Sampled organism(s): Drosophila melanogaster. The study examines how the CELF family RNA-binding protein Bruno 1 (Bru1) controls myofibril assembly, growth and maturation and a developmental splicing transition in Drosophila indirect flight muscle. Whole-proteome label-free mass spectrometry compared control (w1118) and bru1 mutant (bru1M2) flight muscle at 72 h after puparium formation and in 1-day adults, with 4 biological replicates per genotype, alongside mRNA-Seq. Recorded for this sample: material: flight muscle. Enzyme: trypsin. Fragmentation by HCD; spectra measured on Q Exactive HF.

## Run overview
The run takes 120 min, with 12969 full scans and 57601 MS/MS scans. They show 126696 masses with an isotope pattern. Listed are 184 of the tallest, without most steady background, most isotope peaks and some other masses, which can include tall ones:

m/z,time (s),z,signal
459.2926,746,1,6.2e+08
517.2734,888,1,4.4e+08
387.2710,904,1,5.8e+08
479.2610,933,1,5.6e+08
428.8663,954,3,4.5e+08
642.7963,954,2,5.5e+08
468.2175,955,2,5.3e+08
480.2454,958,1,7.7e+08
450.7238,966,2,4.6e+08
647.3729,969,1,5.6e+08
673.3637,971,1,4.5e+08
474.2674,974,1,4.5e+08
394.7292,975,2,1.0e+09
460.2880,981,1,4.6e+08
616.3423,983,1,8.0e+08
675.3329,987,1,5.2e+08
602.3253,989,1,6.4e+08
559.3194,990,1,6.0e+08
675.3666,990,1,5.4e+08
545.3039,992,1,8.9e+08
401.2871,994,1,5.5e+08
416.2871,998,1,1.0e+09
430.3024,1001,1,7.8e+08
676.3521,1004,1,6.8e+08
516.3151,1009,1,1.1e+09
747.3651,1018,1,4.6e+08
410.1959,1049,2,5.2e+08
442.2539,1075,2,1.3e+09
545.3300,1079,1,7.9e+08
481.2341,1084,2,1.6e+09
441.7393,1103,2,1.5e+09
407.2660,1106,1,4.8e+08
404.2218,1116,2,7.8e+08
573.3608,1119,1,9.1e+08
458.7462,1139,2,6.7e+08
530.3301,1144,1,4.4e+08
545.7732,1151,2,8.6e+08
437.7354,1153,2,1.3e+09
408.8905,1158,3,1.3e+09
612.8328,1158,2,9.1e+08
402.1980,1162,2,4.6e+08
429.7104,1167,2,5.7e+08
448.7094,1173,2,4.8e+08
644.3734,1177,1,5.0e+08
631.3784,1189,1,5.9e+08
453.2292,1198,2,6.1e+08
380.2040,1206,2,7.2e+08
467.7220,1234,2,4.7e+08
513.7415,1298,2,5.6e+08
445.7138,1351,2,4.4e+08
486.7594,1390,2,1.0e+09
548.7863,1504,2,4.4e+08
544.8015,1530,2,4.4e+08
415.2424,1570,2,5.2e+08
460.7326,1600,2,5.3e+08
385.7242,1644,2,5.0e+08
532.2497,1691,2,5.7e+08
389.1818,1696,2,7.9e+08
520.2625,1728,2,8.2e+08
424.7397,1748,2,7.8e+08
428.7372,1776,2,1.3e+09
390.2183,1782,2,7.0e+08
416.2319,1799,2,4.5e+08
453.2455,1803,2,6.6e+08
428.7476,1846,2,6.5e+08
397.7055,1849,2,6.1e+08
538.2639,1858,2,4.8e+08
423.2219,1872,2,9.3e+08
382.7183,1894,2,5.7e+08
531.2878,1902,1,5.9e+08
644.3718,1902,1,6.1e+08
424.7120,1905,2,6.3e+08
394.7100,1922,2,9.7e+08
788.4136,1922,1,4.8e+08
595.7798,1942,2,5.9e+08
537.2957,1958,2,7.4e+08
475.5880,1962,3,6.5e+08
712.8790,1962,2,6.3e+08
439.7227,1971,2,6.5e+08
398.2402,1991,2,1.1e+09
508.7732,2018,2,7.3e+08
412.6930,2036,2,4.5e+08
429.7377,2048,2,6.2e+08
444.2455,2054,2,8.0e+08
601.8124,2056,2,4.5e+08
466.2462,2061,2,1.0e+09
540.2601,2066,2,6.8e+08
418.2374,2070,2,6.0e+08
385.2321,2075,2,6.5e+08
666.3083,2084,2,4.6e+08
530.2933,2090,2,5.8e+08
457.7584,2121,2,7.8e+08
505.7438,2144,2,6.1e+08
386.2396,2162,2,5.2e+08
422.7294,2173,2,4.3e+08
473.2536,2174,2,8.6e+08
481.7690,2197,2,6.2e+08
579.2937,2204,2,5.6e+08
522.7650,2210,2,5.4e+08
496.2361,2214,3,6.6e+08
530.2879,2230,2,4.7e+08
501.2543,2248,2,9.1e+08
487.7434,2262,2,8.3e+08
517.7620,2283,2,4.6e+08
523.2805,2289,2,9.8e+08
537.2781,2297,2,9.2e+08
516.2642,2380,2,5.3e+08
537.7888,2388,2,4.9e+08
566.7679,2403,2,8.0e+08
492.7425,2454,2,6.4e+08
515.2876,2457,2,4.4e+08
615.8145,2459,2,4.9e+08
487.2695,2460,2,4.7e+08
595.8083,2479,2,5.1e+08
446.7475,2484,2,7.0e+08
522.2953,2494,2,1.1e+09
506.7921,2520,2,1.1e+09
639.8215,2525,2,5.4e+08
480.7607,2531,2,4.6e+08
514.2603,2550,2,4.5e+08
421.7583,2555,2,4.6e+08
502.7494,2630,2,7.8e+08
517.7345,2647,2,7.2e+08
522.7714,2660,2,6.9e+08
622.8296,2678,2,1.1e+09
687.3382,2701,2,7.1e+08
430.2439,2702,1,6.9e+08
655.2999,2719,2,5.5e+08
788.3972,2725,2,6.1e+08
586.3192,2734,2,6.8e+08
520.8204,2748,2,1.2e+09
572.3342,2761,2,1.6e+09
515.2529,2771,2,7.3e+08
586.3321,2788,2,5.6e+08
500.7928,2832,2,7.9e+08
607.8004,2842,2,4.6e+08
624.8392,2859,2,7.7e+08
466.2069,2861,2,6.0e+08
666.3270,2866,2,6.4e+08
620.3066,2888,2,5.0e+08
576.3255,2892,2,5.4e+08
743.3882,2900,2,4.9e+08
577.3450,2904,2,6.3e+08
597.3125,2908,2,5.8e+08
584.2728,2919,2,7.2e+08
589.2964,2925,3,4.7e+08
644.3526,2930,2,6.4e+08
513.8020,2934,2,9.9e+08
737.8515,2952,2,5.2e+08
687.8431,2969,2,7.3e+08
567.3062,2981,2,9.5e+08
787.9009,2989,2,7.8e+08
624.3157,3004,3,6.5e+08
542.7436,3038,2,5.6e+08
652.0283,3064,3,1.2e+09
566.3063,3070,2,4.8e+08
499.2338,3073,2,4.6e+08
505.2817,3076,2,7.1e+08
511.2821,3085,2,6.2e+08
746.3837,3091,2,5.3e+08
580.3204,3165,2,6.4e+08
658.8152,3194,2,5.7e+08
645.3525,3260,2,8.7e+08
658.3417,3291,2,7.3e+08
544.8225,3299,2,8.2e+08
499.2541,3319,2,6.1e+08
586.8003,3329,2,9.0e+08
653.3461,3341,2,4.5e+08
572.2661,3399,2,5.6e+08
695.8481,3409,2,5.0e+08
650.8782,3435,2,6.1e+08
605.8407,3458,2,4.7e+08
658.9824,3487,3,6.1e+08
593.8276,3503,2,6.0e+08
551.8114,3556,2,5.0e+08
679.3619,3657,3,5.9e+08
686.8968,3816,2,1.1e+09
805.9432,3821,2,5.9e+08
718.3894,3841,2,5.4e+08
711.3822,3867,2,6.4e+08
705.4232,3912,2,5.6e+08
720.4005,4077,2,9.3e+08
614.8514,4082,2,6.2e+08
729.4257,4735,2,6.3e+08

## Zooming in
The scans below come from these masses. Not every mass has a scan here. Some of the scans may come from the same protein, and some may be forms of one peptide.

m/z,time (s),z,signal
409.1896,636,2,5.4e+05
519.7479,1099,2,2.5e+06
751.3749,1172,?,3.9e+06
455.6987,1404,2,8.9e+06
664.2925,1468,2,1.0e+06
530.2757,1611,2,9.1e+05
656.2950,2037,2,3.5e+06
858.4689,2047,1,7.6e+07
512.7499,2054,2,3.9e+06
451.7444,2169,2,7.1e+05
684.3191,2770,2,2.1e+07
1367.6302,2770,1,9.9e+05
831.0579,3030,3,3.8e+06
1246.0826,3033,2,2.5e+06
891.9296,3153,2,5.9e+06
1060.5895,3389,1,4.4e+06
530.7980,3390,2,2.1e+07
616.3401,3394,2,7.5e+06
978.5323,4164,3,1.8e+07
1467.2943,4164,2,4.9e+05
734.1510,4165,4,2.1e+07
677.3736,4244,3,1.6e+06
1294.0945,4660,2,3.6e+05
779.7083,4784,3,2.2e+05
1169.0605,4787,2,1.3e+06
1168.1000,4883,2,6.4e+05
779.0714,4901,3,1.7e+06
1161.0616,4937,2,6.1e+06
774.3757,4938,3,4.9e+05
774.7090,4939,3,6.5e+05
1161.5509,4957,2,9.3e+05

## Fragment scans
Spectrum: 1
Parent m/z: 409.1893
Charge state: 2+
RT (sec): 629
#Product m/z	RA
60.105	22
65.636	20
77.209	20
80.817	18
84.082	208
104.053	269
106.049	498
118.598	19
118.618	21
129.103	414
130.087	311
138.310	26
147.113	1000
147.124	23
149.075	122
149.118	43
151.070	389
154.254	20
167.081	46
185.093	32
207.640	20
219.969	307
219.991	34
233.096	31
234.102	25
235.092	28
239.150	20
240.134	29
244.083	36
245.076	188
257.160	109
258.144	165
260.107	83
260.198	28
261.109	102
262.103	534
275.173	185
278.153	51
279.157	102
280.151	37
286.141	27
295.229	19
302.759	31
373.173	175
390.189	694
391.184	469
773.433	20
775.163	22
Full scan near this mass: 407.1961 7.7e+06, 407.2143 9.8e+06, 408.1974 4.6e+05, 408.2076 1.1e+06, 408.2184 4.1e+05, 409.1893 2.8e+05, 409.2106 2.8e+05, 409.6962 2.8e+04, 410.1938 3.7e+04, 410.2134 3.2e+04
Fragment assignments: -
Best hit: unknown

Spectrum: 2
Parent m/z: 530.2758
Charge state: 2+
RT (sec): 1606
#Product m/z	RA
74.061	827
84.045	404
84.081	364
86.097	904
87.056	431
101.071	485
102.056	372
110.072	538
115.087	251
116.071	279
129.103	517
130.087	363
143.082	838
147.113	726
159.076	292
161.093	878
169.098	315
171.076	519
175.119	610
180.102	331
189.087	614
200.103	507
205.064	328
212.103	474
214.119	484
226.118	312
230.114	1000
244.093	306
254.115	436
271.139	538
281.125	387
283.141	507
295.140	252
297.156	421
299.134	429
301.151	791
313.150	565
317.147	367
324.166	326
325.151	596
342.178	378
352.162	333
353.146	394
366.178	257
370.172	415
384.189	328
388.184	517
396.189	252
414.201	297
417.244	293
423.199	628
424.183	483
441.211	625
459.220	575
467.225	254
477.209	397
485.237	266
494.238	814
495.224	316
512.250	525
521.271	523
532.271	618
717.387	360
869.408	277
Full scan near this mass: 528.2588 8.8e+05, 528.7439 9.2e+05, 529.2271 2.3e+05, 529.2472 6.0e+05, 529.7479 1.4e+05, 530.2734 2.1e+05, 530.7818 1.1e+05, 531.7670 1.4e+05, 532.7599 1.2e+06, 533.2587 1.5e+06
Fragment assignments:
175.119 → y1 +R
417.244 → y3 +LE
532.271 → y4 +D
717.387 → y5 +K[+57.0215]
244.093 → b2 +EN
325.151 → b3-H2O
313.150 → b5-H2O^2
102.056 → a1
521.271 → parent-H2O^2
84.045 → Imm-E-H2O
86.097 → Imm-L/I
87.056 → Imm-N
Best hit: ENVK[+57.0215]DLER
ID confidence: likely, 75%
From: Protein Obscurin (Obsc, A8DYP0), if the peptide is right

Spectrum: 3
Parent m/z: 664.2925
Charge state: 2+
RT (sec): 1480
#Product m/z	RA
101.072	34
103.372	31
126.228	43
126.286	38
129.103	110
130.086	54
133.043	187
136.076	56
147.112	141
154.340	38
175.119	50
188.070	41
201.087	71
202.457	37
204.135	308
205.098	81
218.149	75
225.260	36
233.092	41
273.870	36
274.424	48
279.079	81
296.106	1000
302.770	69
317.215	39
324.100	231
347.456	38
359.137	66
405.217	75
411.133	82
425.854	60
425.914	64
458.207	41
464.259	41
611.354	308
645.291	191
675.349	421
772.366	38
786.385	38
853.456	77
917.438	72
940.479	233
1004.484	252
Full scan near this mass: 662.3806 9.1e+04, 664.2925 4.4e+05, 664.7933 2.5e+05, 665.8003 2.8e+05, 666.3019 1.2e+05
Fragment assignments:
147.112 → y1 +K
218.149 → y2 +A
317.215 → y3 +V
464.259 → y4 +M[+15.9949]
675.349 → y6 +PN
917.438 → y8 +NQ
1004.484 → y9 +S
324.100 → b2 +C[+57.0215]Y
411.133 → b3 +S
129.103 → y1-H2O
130.086 → y1-NH3
611.354 → y6-CH4SO
786.385 → y7-NH3
853.456 → y8-CH4SO
940.479 → y9-CH4SO
133.043 → a1
296.106 → a2
359.137 → internal-PNM[+15.9949]
458.207 → internal-PNM[+15.9949]V
101.072 → Imm-Q
136.076 → Imm-Y
Best hit: C[+57.0215]YSNQPNM[+15.9949]VAK
ID confidence: confident, 99%
From: Protein Obscurin (Obsc, A8DYP0)

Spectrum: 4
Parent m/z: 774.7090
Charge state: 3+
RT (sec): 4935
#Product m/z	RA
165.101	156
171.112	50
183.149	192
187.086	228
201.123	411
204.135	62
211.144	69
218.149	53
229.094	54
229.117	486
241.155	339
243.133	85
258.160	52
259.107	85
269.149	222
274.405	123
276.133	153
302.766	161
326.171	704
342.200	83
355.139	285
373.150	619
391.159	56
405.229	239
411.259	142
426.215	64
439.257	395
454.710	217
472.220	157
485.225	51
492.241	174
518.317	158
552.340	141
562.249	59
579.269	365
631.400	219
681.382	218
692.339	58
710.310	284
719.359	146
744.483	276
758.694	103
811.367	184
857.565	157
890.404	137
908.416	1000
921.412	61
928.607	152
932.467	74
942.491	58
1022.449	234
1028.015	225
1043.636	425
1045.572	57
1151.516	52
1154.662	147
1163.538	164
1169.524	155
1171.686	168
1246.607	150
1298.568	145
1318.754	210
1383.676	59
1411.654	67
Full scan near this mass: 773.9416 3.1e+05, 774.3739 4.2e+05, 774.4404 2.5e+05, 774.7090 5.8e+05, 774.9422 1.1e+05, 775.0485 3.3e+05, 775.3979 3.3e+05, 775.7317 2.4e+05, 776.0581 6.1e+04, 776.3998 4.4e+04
Fragment assignments:
204.135 → y2 +GK
492.241 → y5 +SSN
579.269 → y6 +S
710.310 → y7 +M
811.367 → y8 +T
908.416 → y9 +P
454.710 → y9^2
1022.449 → y10 +N
1169.524 → y11 +F
1298.568 → y12 +E
1411.654 → y13 +L
373.150 → b3 +EGW
472.220 → b4 +V
562.249 → y6-NH3
890.404 → y9-H2O
1151.516 → y11-H2O
355.139 → b3-H2O
326.171 → internal-PID
342.200 → internal-IDI
391.159 → internal-EFN
439.257 → internal-PIDI
552.340 → internal-PIDIL
681.382 → internal-PIDILE
Best hit: EGWVPIDILEFNPTMSSSNGK picked at isotope +1
ID confidence: confident, 99%
From: Protein Obscurin (Obsc, A8DYP0)

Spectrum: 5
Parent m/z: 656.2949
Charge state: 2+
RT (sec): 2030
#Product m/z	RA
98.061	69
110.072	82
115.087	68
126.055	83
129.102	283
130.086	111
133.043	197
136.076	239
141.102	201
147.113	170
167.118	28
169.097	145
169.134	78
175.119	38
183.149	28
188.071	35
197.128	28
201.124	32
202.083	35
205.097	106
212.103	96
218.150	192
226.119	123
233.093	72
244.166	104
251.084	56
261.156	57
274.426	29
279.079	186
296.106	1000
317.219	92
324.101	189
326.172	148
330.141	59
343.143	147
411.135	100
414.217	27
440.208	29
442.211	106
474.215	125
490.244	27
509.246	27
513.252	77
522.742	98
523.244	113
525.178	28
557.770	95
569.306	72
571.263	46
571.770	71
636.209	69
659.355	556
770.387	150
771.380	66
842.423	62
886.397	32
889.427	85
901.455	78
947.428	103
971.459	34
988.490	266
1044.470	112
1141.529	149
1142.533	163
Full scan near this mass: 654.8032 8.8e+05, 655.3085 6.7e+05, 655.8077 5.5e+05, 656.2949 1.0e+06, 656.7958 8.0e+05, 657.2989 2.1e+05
Against scan 3, this peptide measures about 16.00 Da lighter. The peaks in common include that scan's b2, b3, y1, y2 and y3. Shifted by that mass: scan 3's y6 to 659.355, y8 to 901.455, y9 to 988.490.
Fragment assignments:
147.113 → y1 +K
218.150 → y2 +A
317.219 → y3 +V
659.355 → y6 +PNM
901.455 → y8 +NQ
988.490 → y9 +S
324.101 → b2 +C[+57.0215]Y
411.135 → b3 +S
525.178 → b4 +N
129.102 → y1-H2O
130.086 → y1-NH3
201.124 → y2-NH3
770.387 → y7-NH3
971.459 → y9-NH3
636.209 → b5-NH3
133.043 → a1
296.106 → a2
202.083 → internal-SN
212.103 → internal-PN
226.119 → internal-QP
330.141 → internal-SNQ
343.143 → internal-PNM
442.211 → internal-PNMV
513.252 → internal-PNMVA
136.076 → Imm-Y
Best hit: C[+57.0215]YSNQPNMVAK
ID confidence: confident, 99%
From: Protein Obscurin (Obsc, A8DYP0)

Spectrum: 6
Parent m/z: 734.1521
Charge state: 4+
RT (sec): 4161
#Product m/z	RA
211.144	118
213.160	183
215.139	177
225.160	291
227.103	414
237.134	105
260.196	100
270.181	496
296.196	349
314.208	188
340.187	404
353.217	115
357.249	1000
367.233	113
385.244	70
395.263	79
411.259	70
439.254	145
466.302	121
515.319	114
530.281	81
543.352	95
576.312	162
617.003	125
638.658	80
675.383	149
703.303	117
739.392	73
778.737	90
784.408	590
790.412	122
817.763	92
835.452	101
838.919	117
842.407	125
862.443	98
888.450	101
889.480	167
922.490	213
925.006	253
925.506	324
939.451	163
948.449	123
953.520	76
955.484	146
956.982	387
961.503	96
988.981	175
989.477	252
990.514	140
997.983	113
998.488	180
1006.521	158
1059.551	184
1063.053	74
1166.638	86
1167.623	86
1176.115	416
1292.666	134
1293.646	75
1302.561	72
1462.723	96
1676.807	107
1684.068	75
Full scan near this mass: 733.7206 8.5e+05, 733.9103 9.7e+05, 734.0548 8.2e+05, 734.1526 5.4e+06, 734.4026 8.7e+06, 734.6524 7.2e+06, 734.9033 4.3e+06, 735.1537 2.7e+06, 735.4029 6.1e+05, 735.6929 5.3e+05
Fragment assignments:
260.196 → y2 +LK
357.249 → y3 +P
543.352 → y5 +SV
835.452 → y7 +YE
922.490 → y8 +S
1059.551 → y9 +H
530.281 → y9^2
1462.723 → y12 +FQQ
1676.807 → y14 +DV
838.919 → y14^2
888.450 → y15^2 +V
956.982 → y16^2 +H
1006.521 → y17^2 +V
1063.053 → y18^2 +I
1176.115 → y20^2 +PE
784.408 → y20^3
270.181 → b3 +VAV
466.302 → b5-H2O
211.144 → internal-PL
213.160 → internal-VL
215.139 → internal-LT
227.103 → internal-PE
237.134 → internal-VH
296.196 → internal-VLT-H2O
314.208 → internal-VLT
340.187 → internal-PEI
385.244 → internal-AVLT
411.259 → internal-LTVP
439.254 → internal-VPEI
576.312 → internal-PEIVH
675.383 → internal-PEIVHV
Best hit: VAVLTVPEIVHVDVFQQHSYESVPLK
ID confidence: confident, 99%
From: a variant or close relative of Protein Obscurin (Obsc, A8DYP0)

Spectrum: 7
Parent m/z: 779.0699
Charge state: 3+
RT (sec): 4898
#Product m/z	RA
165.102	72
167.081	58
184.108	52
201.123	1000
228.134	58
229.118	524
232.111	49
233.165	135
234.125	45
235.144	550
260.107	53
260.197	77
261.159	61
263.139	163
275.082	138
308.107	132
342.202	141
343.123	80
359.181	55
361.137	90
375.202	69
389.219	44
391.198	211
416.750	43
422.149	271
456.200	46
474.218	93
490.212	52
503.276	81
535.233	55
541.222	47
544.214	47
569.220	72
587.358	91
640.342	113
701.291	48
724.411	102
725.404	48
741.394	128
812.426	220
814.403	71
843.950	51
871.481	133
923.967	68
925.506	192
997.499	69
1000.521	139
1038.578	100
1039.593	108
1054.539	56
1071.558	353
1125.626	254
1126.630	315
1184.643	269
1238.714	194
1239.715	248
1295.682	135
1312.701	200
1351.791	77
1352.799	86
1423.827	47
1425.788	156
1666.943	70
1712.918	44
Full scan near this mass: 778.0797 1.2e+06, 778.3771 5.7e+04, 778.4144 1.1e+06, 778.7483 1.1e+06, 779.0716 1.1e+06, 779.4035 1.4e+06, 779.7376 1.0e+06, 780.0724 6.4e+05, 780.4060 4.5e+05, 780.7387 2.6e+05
Fragment assignments:
260.197 → y2 +LK
724.411 → y6
871.481 → y7 +F
1000.521 → y8 +E
1071.558 → y9 +A
1184.643 → y10 +I
1312.701 → y11 +Q
1425.788 → y12 +L
843.950 → y14^2 +NF
923.967 → y15^2 +C[+57.0215]
997.499 → y16^2 +F
229.118 → b2 +DI
342.202 → b3 +I
1054.539 → y9-NH3
1295.682 → y11-NH3
201.123 → a2
233.165 → internal-IF-CO
261.159 → internal-IF
275.082 → internal-C[+57.0215]N
308.107 → internal-FC[+57.0215]
375.202 → internal-NFL
389.219 → internal-FLQ
422.149 → internal-FC[+57.0215]N
535.233 → internal-IFC[+57.0215]N
569.220 → internal-FC[+57.0215]NF
Best hit: DIIFC[+57.0215]NFLQIAEFHNNVLK
ID confidence: confident, 99%
From: Protein Obscurin (Obsc, A8DYP0)

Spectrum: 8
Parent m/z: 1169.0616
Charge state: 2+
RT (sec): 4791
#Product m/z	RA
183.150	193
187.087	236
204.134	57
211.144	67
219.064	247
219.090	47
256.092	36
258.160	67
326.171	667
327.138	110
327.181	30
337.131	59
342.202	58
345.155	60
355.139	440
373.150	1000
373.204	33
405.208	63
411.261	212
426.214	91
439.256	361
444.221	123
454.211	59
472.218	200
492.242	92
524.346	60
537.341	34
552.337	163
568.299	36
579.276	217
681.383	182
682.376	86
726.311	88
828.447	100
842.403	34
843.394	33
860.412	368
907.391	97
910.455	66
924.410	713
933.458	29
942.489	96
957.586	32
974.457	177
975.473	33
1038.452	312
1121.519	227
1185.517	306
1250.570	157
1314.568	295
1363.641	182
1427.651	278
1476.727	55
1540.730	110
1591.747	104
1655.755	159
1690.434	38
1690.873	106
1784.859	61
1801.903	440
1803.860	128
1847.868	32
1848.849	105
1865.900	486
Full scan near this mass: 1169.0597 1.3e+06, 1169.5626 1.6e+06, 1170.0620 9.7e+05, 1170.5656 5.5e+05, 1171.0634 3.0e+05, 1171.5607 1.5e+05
Fragment assignments:
204.134 → y2 +GK
405.208 → y4 +SN
492.242 → y5 +S
579.276 → y6 +S
726.311 → y7 +M[+15.9949]
924.410 → y9 +PT
1038.452 → y10 +N
1185.517 → y11 +F
1314.568 → y12 +E
1427.651 → y13 +L
1540.730 → y14 +I
1655.755 → y15 +D
1865.900 → y17 +PI
933.458 → y17^2
373.150 → b3 +EGW
472.218 → b4 +V
910.455 → b8
860.412 → y9-CH4SO
907.391 → y9-NH3
1121.519 → y11-CH4SO
1250.570 → y12-CH4SO
1363.641 → y13-CH4SO
1476.727 → y14-CH4SO
1801.903 → y17-CH4SO
1847.868 → y17-H2O
1848.849 → y17-NH3
974.457 → y18-NH3^2
355.139 → b3-H2O
454.211 → b4-H2O
345.155 → a3
444.221 → a4
183.150 → internal-PI-CO
211.144 → internal-PI
326.171 → internal-PID
342.202 → internal-IDI
439.256 → internal-PIDI
552.337 → internal-PIDIL
681.383 → internal-PIDILE
Best hit: EGWVPIDILEFNPTM[+15.9949]SSSNGK
ID confidence: confident, 99%
From: Protein Obscurin (Obsc, A8DYP0)

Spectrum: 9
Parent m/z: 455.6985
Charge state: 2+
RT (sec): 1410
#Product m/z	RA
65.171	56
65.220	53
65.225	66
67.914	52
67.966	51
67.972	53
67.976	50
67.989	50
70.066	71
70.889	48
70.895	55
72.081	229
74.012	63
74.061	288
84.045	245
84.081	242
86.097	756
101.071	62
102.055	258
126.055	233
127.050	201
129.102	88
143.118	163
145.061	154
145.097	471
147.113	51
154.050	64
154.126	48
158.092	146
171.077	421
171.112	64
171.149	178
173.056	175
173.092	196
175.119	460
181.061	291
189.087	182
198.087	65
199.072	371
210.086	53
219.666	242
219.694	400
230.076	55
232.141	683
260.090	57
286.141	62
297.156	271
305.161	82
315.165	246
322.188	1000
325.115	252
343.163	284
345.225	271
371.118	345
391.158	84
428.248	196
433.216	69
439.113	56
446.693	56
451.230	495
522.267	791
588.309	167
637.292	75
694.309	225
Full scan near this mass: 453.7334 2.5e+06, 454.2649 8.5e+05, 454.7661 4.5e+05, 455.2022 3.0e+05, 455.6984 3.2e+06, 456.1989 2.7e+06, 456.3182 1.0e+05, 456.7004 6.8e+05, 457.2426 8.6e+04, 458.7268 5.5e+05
Fragment assignments:
175.119 → y1 +R
322.188 → y2 +F
451.230 → y3 +E
522.267 → y4 +A
637.292 → y5 +D
694.309 → y6 +G
158.092 → y1-NH3
305.161 → y2-NH3
433.216 → y3-H2O
199.072 → b2-H2O
371.118 → b4-H2O
102.055 → a1
189.087 → a2
446.693 → parent-H2O^2
260.090 → internal-SGD
84.045 → Imm-E-H2O
Best hit: ESGDAEFR
ID confidence: confident, 99%
From: Protein Obscurin (Obsc, A8DYP0)

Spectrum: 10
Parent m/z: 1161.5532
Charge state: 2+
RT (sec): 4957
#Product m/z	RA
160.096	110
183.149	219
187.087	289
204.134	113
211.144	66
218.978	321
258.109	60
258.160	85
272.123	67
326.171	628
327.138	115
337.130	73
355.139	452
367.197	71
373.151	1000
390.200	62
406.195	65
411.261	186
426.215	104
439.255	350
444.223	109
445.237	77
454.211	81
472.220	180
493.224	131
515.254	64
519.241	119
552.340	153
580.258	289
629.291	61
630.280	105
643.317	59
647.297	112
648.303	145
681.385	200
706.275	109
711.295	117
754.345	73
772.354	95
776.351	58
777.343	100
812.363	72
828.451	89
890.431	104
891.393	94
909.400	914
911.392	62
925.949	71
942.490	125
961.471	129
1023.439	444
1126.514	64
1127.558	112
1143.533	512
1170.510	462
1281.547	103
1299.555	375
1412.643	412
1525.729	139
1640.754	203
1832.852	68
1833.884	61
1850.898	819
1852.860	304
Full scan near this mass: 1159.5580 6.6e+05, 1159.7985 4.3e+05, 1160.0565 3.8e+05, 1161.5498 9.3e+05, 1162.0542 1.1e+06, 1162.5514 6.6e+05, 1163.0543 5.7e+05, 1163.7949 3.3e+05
Compared with scan 8, the neutral mass is about 15.02 Da lighter. Shared peaks include that scan's b3, b4 and y2. Moved by the same mass: that scan's y7 to 711.295, y9 to 909.400, y10 to 1023.439, y11 to 1170.510, y12 to 1299.555.
Fragment assignments:
204.134 → y2 +GK
406.195 → y4 +SN[+0.9840]
493.224 → y5 +S
580.258 → y6 +S
711.295 → y7 +M
909.400 → y9 +PT
1023.439 → y10 +N
1170.510 → y11 +F
1299.555 → y12 +E
1412.643 → y13 +L
1525.729 → y14 +I
1640.754 → y15 +D
1850.898 → y17 +PI
925.949 → y17^2
373.151 → b3 +EGW
472.220 → b4 +V
891.393 → y9-H2O
1281.547 → y12-H2O
812.363 → y15-NH3^2
355.139 → b3-H2O
454.211 → b4-H2O
444.223 → a4
183.149 → internal-PI-CO
211.144 → internal-PI
326.171 → internal-PID
439.255 → internal-PIDI
552.340 → internal-PIDIL
681.385 → internal-PIDILE
Best hit: EGWVPIDILEFNPTMSSSN[+0.9840]GK
ID confidence: probable, 95%
From: Protein Obscurin (Obsc, A8DYP0)

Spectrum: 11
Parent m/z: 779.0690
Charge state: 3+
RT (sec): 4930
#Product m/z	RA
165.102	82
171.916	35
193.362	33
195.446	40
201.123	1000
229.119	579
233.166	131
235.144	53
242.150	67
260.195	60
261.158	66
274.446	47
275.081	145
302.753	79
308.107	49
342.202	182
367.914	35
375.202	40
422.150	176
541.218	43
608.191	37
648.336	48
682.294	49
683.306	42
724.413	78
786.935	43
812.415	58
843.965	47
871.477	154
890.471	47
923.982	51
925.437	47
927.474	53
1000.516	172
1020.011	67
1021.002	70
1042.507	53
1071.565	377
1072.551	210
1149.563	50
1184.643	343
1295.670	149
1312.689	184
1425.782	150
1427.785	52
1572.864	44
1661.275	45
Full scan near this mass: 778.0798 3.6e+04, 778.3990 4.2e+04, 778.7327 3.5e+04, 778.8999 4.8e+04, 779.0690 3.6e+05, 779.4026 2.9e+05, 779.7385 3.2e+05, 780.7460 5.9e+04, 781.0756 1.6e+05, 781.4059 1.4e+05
The same precursor as scan 7. Recurring here: scan 7's y7, y8, y9, y10, y11, y12, y14^2 and y15^2.
Fragment assignments:
260.195 → y2 +LK
724.413 → y6
871.477 → y7 +F
1000.516 → y8 +E
1071.565 → y9 +A
1184.643 → y10 +I
1312.689 → y11 +Q
1425.782 → y12 +L
1572.864 → y13 +F
786.935 → y13^2
843.965 → y14^2 +N
923.982 → y15^2 +C[+57.0215]
229.119 → b2 +DI
342.202 → b3 +I
1295.670 → y11-NH3
648.336 → y11-NH3^2
201.123 → a2
233.166 → internal-IF-CO
242.150 → internal-LQ
261.158 → internal-IF
275.081 → internal-C[+57.0215]N
308.107 → internal-FC[+57.0215]
375.202 → internal-NFL
422.150 → internal-FC[+57.0215]N
Best hit: DIIFC[+57.0215]NFLQIAEFHNNVLK
ID confidence: confident, 99%
From: Protein Obscurin (Obsc, A8DYP0)

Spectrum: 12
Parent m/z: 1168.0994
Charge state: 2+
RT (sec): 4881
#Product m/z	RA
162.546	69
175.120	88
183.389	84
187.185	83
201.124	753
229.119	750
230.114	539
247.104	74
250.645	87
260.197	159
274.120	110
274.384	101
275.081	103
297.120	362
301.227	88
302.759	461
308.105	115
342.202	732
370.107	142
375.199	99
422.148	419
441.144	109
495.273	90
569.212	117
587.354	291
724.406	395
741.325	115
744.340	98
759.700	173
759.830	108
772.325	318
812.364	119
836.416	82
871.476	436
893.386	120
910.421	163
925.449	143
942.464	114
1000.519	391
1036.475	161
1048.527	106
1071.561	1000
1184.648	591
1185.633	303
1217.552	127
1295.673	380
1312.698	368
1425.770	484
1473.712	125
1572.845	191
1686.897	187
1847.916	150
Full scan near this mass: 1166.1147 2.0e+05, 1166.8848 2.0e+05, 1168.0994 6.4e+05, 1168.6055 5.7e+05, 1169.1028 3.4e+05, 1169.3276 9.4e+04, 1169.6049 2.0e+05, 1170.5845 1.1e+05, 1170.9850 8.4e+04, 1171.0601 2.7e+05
Same neutral mass as scan 11, at another charge. Recurring here: that scan's y6, y7, y8, y9, y10, y11, y12 and y13.
Fragment assignments:
260.197 → y2 +LK
587.354 → y5 +NNV
724.406 → y6 +H
871.476 → y7 +F
1000.519 → y8 +E
1071.561 → y9 +A
1184.648 → y10 +I
1312.698 → y11 +Q
1425.770 → y12 +L
1572.845 → y13 +F
1686.897 → y14 +N
229.119 → b2 +DI
342.202 → b3 +I
910.421 → b7
1295.673 → y11-NH3
893.386 → b7-NH3
201.124 → a2
275.081 → internal-C[+57.0215]N
308.105 → internal-FC[+57.0215]
422.148 → internal-FC[+57.0215]N
Best hit: DIIFC[+57.0215]NFLQIAEFHNNVLK
ID confidence: confident, 99%
From: Protein Obscurin (Obsc, A8DYP0)

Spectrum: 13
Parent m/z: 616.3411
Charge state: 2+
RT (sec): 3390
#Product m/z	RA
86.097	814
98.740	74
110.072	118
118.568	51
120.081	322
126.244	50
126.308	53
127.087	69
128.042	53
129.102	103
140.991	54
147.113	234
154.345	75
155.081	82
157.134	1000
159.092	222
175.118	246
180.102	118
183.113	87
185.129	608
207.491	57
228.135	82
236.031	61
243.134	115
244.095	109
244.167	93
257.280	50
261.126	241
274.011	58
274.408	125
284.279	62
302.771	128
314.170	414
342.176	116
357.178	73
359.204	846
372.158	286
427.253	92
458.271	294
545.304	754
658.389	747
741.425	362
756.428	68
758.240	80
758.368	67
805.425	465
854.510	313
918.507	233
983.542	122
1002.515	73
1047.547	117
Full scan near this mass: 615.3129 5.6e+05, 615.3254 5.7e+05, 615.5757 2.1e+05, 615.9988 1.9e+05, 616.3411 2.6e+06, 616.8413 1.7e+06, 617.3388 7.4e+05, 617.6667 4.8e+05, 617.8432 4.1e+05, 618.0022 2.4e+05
Fragment assignments:
175.118 → y1 +R
359.204 → y3 +PS
458.271 → y4 +V
545.304 → y5 +S
658.389 → y6 +L
805.425 → y7 +M[+15.9949]
918.507 → y8 +L
1047.547 → y9 +E
185.129 → b2 +AL
314.170 → b3 +E
427.253 → b4 +L
342.176 → y3-NH3
741.425 → y7-CH4SO
854.510 → y8-CH4SO
157.134 → a2
243.134 → internal-LE
261.126 → internal-LM[+15.9949]
86.097 → Imm-L/I
Best hit: ALELM[+15.9949]LSVPSR
ID confidence: confident, 99%
From: Protein Obscurin (Obsc, A8DYP0)

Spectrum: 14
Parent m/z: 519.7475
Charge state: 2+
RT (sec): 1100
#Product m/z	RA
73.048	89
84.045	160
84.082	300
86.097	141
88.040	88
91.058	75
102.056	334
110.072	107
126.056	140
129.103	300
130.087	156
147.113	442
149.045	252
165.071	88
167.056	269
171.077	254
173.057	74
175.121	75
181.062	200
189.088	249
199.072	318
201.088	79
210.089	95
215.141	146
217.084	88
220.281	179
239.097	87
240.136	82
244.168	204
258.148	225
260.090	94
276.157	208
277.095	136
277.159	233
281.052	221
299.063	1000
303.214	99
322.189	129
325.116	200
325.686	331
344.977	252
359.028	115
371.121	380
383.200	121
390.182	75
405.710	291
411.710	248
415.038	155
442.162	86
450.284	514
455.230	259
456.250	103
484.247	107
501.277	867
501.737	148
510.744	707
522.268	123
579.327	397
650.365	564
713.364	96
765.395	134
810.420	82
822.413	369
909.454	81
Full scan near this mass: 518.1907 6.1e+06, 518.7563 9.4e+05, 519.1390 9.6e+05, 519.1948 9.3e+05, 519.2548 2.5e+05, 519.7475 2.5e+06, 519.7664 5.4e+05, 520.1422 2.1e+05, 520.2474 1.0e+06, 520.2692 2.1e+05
Compared with scan 9, the neutral mass is about 128.10 Da heavier. Moved by the same mass: that scan's y1 to 303.214 (y2 here), y2 to 450.284 (y3 here), y3 to 579.327 (y4 here), y4 to 650.365 (y5 here), y5 to 765.395 (y6 here).
Fragment assignments:
147.113 → y1 +K
303.214 → y2 +R
450.284 → y3 +F
579.327 → y4 +E
650.365 → y5 +A
325.686 → y5^2
765.395 → y6 +D
383.200 → y6^2
822.413 → y7 +G
411.710 → y7^2
909.454 → y8 +S
455.230 → y8^2
217.084 → b2 +ES
129.103 → y1-H2O
130.087 → y1-NH3
199.072 → b2-H2O
371.121 → b4-H2O
442.162 → b5-H2O
102.056 → a1
189.088 → a2
510.744 → parent-H2O^2
173.057 → internal-GD
201.088 → internal-AE
260.090 → internal-SGD
84.045 → Imm-E-H2O
84.082 → Imm-K-NH3
88.040 → Imm-D
Best hit: ESGDAEFRK
ID confidence: confident, 99%
From: Protein Obscurin (Obsc, A8DYP0)

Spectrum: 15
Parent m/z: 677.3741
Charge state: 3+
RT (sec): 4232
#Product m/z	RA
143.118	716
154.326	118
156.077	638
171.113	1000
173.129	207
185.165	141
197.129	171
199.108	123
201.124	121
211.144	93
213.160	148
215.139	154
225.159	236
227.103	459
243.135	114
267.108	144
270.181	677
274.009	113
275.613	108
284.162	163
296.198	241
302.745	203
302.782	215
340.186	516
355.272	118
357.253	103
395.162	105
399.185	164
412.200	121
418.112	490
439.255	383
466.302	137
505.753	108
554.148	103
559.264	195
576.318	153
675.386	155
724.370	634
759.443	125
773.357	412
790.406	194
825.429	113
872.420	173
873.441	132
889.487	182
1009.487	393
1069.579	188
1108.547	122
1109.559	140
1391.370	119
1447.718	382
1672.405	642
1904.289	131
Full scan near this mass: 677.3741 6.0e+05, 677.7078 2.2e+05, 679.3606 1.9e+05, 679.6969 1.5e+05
Relative to scan 6, this peptide measures about 903.48 Da lighter. The peaks in common include scan 6's b3. Shifted by that mass, divided by the ion's charge: scan 6's y9 to 156.077 (y1 here), y20^2 to 724.370 (y12^2 here).
Fragment assignments:
156.077 → y1 +H
412.200 → y3 +QQ
559.264 → y4 +F
773.357 → y6 +DV
872.420 → y7 +V
1009.487 → y8 +H
1108.547 → y9 +V
1447.718 → y12 +PEI
724.370 → y12^2
171.113 → b2 +VA
270.181 → b3 +V
267.108 → y2-NH3
395.162 → y3-NH3
466.302 → b5-H2O
143.118 → a2
173.129 → internal-TV-CO
185.165 → internal-VL-CO
197.129 → internal-VP
199.108 → internal-PE-CO
201.124 → internal-TV
213.160 → internal-VL
215.139 → internal-LT
227.103 → internal-PE
243.135 → internal-EI
340.186 → internal-PEI
439.255 → internal-VPEI
576.318 → internal-PEIVH
675.386 → internal-PEIVHV
1109.559 → y9+i
Best hit: VAVLTVPEIVHVDVFQQH
ID confidence: confident, 99%
From: a variant or close relative of Protein Obscurin (Obsc, A8DYP0)

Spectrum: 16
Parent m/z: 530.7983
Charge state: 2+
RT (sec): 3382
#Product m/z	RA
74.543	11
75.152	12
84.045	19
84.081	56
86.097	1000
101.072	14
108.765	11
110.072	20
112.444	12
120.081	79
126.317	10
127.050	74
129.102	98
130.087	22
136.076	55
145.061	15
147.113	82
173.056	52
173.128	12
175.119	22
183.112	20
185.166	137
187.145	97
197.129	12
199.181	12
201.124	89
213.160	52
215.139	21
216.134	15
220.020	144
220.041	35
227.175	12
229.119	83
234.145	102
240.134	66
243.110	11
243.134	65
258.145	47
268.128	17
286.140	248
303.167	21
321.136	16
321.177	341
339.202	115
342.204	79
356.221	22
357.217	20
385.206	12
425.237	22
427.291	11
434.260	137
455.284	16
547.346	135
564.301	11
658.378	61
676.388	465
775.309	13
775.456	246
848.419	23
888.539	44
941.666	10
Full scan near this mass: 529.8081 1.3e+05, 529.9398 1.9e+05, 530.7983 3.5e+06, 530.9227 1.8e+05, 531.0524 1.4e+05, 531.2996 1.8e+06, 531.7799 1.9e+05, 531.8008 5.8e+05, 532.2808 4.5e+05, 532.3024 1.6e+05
Fragment assignments:
147.113 → y1 +K
234.145 → y2 +S
321.177 → y3 +S
434.260 → y4 +I
547.346 → y5 +L
676.388 → y6 +E
775.456 → y7 +V
888.539 → y8 +L
173.056 → b2 +GD
286.140 → b3 +L
385.206 → b4 +V
129.102 → y1-H2O
130.087 → y1-NH3
216.134 → y2-H2O
303.167 → y3-H2O
658.378 → y6-H2O
268.128 → b3-H2O
145.061 → a2
258.145 → a3
173.128 → internal-IS-CO
183.112 → internal-IS-H2O
185.166 → internal-LV-CO
199.181 → internal-LI-CO
201.124 → internal-IS
213.160 → internal-LV
215.139 → internal-EL-CO
227.175 → internal-LI
229.119 → internal-DL
243.134 → internal-EL
342.204 → internal-LVE
455.284 → internal-LVEL
84.045 → Imm-E-H2O
84.081 → Imm-K-NH3
86.097 → Imm-L/I
Best hit: GDLVELISSK
ID confidence: confident, 99%
From: Protein Obscurin (Obsc, A8DYP0)

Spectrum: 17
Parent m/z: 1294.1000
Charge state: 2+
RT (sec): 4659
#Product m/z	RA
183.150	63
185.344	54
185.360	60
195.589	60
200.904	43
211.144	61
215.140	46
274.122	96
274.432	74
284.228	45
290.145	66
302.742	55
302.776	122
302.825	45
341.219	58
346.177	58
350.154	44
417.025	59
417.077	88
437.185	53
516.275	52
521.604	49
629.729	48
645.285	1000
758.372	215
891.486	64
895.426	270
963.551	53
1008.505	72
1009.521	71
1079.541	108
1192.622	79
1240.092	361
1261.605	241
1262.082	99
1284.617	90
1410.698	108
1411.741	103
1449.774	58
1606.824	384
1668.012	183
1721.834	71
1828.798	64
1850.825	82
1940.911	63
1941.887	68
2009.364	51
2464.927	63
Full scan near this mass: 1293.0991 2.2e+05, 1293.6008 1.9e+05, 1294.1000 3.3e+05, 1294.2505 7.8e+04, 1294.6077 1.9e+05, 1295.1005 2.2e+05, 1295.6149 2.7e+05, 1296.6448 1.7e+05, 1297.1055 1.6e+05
Fragment assignments: -
Best hit: no confident match

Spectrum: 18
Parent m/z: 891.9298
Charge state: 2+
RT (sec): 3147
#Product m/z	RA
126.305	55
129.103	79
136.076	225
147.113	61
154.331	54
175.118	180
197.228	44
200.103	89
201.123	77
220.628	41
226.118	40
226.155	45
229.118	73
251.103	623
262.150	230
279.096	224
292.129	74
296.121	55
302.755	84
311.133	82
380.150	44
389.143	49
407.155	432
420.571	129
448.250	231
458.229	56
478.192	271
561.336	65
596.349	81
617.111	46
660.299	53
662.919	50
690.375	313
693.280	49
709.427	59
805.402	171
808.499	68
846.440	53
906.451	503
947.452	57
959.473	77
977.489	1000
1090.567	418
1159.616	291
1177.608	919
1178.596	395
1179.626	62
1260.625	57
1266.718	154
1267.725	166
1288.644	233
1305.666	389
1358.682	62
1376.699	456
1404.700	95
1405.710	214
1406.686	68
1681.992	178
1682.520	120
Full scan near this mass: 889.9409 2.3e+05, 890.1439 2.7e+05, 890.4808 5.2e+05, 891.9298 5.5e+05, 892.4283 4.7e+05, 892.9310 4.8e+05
Fragment assignments:
175.118 → y1 +R
262.150 → y2 +S
448.250 → y4 +SV
561.336 → y5 +I
690.375 → y6 +E
805.402 → y7 +D
906.451 → y8 +T
977.489 → y9 +A
1090.567 → y10 +L
1177.608 → y11 +S
1305.666 → y12 +Q
1376.699 → y13 +A
279.096 → b2 +DY
407.155 → b3 +Q
478.192 → b4 +A
693.280 → b6 +QS
959.473 → y9-H2O
1288.644 → y12-NH3
1358.682 → y13-H2O
389.143 → b3-H2O
251.103 → a2
200.103 → internal-QA
201.123 → internal-SL
292.129 → internal-YQ
136.076 → Imm-Y
Best hit: DYQAQSLATDEISVSR
ID confidence: confident, 99%
From: Protein Obscurin (Obsc, A8DYP0)

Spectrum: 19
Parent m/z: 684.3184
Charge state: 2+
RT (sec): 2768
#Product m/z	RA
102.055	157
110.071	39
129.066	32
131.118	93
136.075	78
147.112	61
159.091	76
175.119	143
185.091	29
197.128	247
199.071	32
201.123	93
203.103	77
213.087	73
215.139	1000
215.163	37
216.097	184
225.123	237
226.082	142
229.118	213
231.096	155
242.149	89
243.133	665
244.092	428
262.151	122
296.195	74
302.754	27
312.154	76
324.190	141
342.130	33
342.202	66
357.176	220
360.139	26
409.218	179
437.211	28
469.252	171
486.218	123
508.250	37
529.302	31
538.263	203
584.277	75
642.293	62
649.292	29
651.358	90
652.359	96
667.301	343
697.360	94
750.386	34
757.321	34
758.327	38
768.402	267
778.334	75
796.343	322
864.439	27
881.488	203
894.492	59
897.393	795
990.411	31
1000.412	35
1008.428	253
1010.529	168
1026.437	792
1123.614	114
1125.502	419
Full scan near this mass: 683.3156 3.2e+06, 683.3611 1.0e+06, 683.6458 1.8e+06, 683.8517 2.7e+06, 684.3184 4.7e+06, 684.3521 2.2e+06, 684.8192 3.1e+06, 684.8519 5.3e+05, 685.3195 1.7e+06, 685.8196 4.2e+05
Fragment assignments:
175.119 → y1 +R
262.151 → y2 +S
409.218 → y3 +F
538.263 → y4 +E
667.301 → y5 +E
796.343 → y6 +E
897.393 → y7 +T
1026.437 → y8 +E
1125.502 → y9 +V
243.133 → b2 +EL
342.202 → b3 +V
649.292 → y5-H2O
778.334 → y6-H2O
1008.428 → y8-H2O
225.123 → b2-H2O
324.190 → b3-H2O
102.055 → a1
215.139 → a2
201.123 → internal-VE-CO
203.103 → internal-ET-CO
213.087 → internal-ET-H2O
229.118 → internal-VE
231.096 → internal-ET
342.130 → internal-ETE-H2O
360.139 → internal-ETE
Best hit: ELVETEEEFSR
ID confidence: confident, 99%
From: Protein Obscurin (Obsc, A8DYP0)

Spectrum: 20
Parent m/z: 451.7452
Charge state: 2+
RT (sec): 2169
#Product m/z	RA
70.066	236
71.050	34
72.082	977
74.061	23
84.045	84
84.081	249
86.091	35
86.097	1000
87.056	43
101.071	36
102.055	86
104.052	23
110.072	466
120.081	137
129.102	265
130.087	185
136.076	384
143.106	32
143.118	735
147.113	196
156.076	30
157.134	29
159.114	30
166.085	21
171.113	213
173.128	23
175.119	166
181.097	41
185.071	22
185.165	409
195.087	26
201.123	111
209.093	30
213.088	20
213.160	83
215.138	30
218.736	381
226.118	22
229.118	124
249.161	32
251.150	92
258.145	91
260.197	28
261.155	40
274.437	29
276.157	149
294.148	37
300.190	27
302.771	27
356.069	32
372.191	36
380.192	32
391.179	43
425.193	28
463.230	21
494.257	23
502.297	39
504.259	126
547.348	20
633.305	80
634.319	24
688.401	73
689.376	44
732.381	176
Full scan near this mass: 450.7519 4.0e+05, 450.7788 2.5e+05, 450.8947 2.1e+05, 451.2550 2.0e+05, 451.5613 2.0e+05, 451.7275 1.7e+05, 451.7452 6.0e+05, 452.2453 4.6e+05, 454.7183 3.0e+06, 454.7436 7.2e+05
Fragment assignments:
147.113 → y1 +K
276.157 → y2 +E
391.179 → y3 +D
504.259 → y4 +L
633.305 → y5 +E
732.381 → y6 +V
171.113 → b2 +AV
129.102 → y1-H2O
130.087 → y1-NH3
258.145 → y2-H2O
143.118 → a2
201.123 → internal-VE-CO
229.118 → internal-VE
72.082 → Imm-V
84.045 → Imm-E-H2O
84.081 → Imm-K-NH3
86.097 → Imm-L/I
102.055 → Imm-E
Best hit: AVVELDEK
ID confidence: confident, 99%
From: LD45860p (REG, Q9V3P3)

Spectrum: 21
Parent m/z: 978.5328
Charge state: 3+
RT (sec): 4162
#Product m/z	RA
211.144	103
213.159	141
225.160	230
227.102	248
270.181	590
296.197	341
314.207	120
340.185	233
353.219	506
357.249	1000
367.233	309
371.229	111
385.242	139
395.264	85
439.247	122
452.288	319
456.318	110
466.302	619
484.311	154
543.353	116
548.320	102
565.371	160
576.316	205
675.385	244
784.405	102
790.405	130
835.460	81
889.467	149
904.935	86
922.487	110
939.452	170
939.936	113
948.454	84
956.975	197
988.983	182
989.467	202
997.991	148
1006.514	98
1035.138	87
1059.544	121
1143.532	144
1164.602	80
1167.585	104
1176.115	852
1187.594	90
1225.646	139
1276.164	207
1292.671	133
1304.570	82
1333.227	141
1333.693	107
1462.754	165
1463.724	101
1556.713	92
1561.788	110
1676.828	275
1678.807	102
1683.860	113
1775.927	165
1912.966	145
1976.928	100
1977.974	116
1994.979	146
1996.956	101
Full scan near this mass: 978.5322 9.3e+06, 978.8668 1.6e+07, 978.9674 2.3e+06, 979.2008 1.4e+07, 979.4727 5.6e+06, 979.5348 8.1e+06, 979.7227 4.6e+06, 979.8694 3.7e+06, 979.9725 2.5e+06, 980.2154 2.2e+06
Same neutral mass as scan 6, in a different charge state and at about the same time. Shared peaks include scan 6's y7, y8, y9, y12, y14, y16^2, y17^2 and y20^2.
Fragment assignments:
357.249 → y3 +PLK
456.318 → y4 +V
543.353 → y5 +S
835.460 → y7 +YE
922.487 → y8 +S
1059.544 → y9 +H
1187.594 → y10 +Q
1462.754 → y12 +FQ
1561.788 → y13 +V
1676.828 → y14 +D
1775.927 → y15 +V
1912.966 → y16 +H
956.975 → y16^2
1006.514 → y17^2 +V
1176.115 → y20^2 +PEI
1225.646 → y21^2 +V
1276.164 → y22^2 +T
270.181 → b3 +VAV
484.311 → b5 +LT
948.454 → y16-NH3^2
1994.979 → y17-NH3
997.991 → y17-NH3^2
1167.585 → y20-NH3^2
466.302 → b5-H2O
565.371 → b6-H2O
211.144 → internal-PL
213.159 → internal-VL
227.102 → internal-PE
296.197 → internal-VLT-H2O
314.207 → internal-VLT
340.185 → internal-PEI
385.242 → internal-AVLT
576.316 → internal-PEIVH
675.385 → internal-PEIVHV
Best hit: VAVLTVPEIVHVDVFQQHSYESVPLK
ID confidence: confident, 99%
From: a variant or close relative of Protein Obscurin (Obsc, A8DYP0)

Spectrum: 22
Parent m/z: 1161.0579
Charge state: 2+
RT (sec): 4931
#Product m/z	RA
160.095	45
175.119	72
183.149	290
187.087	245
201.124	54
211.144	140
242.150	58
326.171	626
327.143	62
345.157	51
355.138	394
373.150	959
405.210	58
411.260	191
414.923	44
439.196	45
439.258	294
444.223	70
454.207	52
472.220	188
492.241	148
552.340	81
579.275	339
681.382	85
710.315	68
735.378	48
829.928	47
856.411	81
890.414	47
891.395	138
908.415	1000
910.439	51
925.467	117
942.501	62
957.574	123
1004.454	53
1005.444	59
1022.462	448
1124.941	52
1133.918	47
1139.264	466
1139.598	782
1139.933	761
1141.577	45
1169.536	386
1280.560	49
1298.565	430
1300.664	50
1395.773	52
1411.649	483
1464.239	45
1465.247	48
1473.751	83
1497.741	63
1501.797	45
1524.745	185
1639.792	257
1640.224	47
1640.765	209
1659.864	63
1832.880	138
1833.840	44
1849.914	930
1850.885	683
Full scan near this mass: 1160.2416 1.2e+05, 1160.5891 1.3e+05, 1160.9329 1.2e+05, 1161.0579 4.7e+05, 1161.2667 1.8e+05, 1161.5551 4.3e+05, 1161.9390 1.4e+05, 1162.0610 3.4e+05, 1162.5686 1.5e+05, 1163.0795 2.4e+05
Relative to scan 10, the neutral mass is about 0.99 Da lighter. Recurring here: that scan's b3 and b4. Shifted by that mass: scan 10's y4 to 405.210, y5 to 492.241, y6 to 579.275, y7 to 710.315, y9 to 908.415.
Fragment assignments:
405.210 → y4
492.241 → y5 +S
579.275 → y6 +S
710.315 → y7 +M
908.415 → y9 +PT
1022.462 → y10 +N
1169.536 → y11 +F
1298.565 → y12 +E
1411.649 → y13 +L
1524.745 → y14 +I
1639.792 → y15 +D
1849.914 → y17 +PI
925.467 → y17^2
373.150 → b3 +EGW
472.220 → b4 +V
890.414 → y9-H2O
891.395 → y9-NH3
1004.454 → y10-H2O
1005.444 → y10-NH3
1280.560 → y12-H2O
1832.880 → y17-NH3
355.138 → b3-H2O
454.207 → b4-H2O
345.157 → a3
444.223 → a4
183.149 → internal-PI-CO
211.144 → internal-PI
326.171 → internal-PID
439.258 → internal-PIDI
552.340 → internal-PIDIL
681.382 → internal-PIDILE
Best hit: EGWVPIDILEFNPTMSSSNGK
ID confidence: confident, 99%
From: Protein Obscurin (Obsc, A8DYP0)

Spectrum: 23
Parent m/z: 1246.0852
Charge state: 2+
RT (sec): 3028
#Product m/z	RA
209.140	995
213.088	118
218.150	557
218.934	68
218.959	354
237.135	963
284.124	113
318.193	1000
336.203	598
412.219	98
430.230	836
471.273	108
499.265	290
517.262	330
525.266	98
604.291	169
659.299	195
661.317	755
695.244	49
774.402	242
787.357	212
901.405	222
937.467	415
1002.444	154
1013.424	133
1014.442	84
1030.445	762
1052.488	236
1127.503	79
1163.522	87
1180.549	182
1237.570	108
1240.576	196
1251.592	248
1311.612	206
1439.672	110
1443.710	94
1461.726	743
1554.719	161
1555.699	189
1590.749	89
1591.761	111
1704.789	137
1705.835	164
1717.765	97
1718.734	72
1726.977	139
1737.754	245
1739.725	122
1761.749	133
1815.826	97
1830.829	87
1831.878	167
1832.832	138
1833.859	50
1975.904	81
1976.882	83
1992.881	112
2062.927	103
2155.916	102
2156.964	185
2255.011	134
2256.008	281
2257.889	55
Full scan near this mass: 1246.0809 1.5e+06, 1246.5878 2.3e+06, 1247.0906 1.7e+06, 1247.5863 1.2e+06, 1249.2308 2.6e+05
Fragment assignments:
218.150 → y2 +AK
430.230 → y4 +PD
517.262 → y5 +S
604.291 → y6 +S
661.317 → y7 +G
774.402 → y8 +L
937.467 → y9 +Y
1052.488 → y10 +D
1180.549 → y11 +Q
1251.592 → y12 +A
1461.726 → y14 +PL
1590.749 → y15 +E
1704.789 → y16 +N
1992.881 → y18 +C[+57.0215]Q
2255.011 → y20 +VY
237.135 → b2 +HV
336.203 → b3 +V
499.265 → b4 +Y
659.299 → b5 +C[+57.0215]
787.357 → b6 +Q
901.405 → b7 +N
1030.445 → b8 +E
1127.503 → b9 +P
1240.576 → b10 +L
1311.612 → b11 +A
1439.672 → b12 +Q
1554.719 → b13 +D
1717.765 → b14 +Y
1830.829 → b15 +L
412.219 → y4-H2O
1163.522 → y11-NH3
1443.710 → y14-H2O
1815.826 → y17-NH3
1975.904 → y18-NH3
318.193 → b3-H2O
1013.424 → b8-NH3
2256.008 → b20-H2O
209.140 → a2
471.273 → a4
1002.444 → a8
1237.570 → parent-NH3^2
213.088 → internal-PD
284.124 → internal-PDA
525.266 → internal-PLAQD
1591.761 → y15+i
Best hit: HVVYC[+57.0215]QNEPLAQDYLGSSPDAK
ID confidence: confident, 99%
From: Protein Obscurin (Obsc, A8DYP0)

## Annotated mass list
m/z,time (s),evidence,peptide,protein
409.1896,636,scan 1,no label,-
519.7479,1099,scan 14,ESGDAEFRK,Obsc
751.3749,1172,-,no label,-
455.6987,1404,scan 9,ESGDAEFR,Obsc
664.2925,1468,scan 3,C[+57.0215]YSNQPNM[+15.9949]VAK,Obsc
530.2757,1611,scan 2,ENVK[+57.0215]DLER (uncertain),"Obsc, if the peptide is right"
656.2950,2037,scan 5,C[+57.0215]YSNQPNMVAK,Obsc
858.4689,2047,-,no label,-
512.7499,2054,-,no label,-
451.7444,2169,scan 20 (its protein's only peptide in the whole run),AVVELDEK,REG (rests on one peptide)
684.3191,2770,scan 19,ELVETEEEFSR,Obsc
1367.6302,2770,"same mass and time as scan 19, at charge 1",ELVETEEEFSR,Obsc
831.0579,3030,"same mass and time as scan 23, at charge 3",HVVYC[+57.0215]QNEPLAQDYLGSSPDAK,Obsc
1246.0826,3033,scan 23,HVVYC[+57.0215]QNEPLAQDYLGSSPDAK,Obsc
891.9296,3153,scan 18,DYQAQSLATDEISVSR,Obsc
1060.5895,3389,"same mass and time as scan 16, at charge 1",GDLVELISSK,Obsc
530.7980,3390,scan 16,GDLVELISSK,Obsc
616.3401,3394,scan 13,ALELM[+15.9949]LSVPSR,Obsc
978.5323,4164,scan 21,VAVLTVPEIVHVDVFQQHSYESVPLK,a variant or close relative of Obsc
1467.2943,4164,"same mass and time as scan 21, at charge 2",VAVLTVPEIVHVDVFQQHSYESVPLK,a variant or close relative of Obsc
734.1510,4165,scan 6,VAVLTVPEIVHVDVFQQHSYESVPLK,a variant or close relative of Obsc
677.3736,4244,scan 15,VAVLTVPEIVHVDVFQQH,a variant or close relative of Obsc
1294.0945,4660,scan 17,no label,-
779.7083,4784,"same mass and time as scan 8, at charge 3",EGWVPIDILEFNPTM[+15.9949]SSSNGK,Obsc
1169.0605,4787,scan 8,EGWVPIDILEFNPTM[+15.9949]SSSNGK,Obsc
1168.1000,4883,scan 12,DIIFC[+57.0215]NFLQIAEFHNNVLK,Obsc
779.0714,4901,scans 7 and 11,DIIFC[+57.0215]NFLQIAEFHNNVLK,Obsc
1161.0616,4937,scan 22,EGWVPIDILEFNPTMSSSNGK,Obsc
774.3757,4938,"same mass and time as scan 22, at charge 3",EGWVPIDILEFNPTMSSSNGK,Obsc
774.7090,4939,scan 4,EGWVPIDILEFNPTMSSSNGK picked at isotope +1,Obsc
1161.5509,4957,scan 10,EGWVPIDILEFNPTMSSSN[+0.9840]GK,Obsc

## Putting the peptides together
- Scans 3, 4, 5, 6, 7, 8, 9, 10, 11, 12, 13, 14, 15, 16, 18, 19, 21, 22 and 23: 12 peptides of Protein Obscurin (Obsc, A8DYP0) or of its close relatives. Scan 2 may belong here too.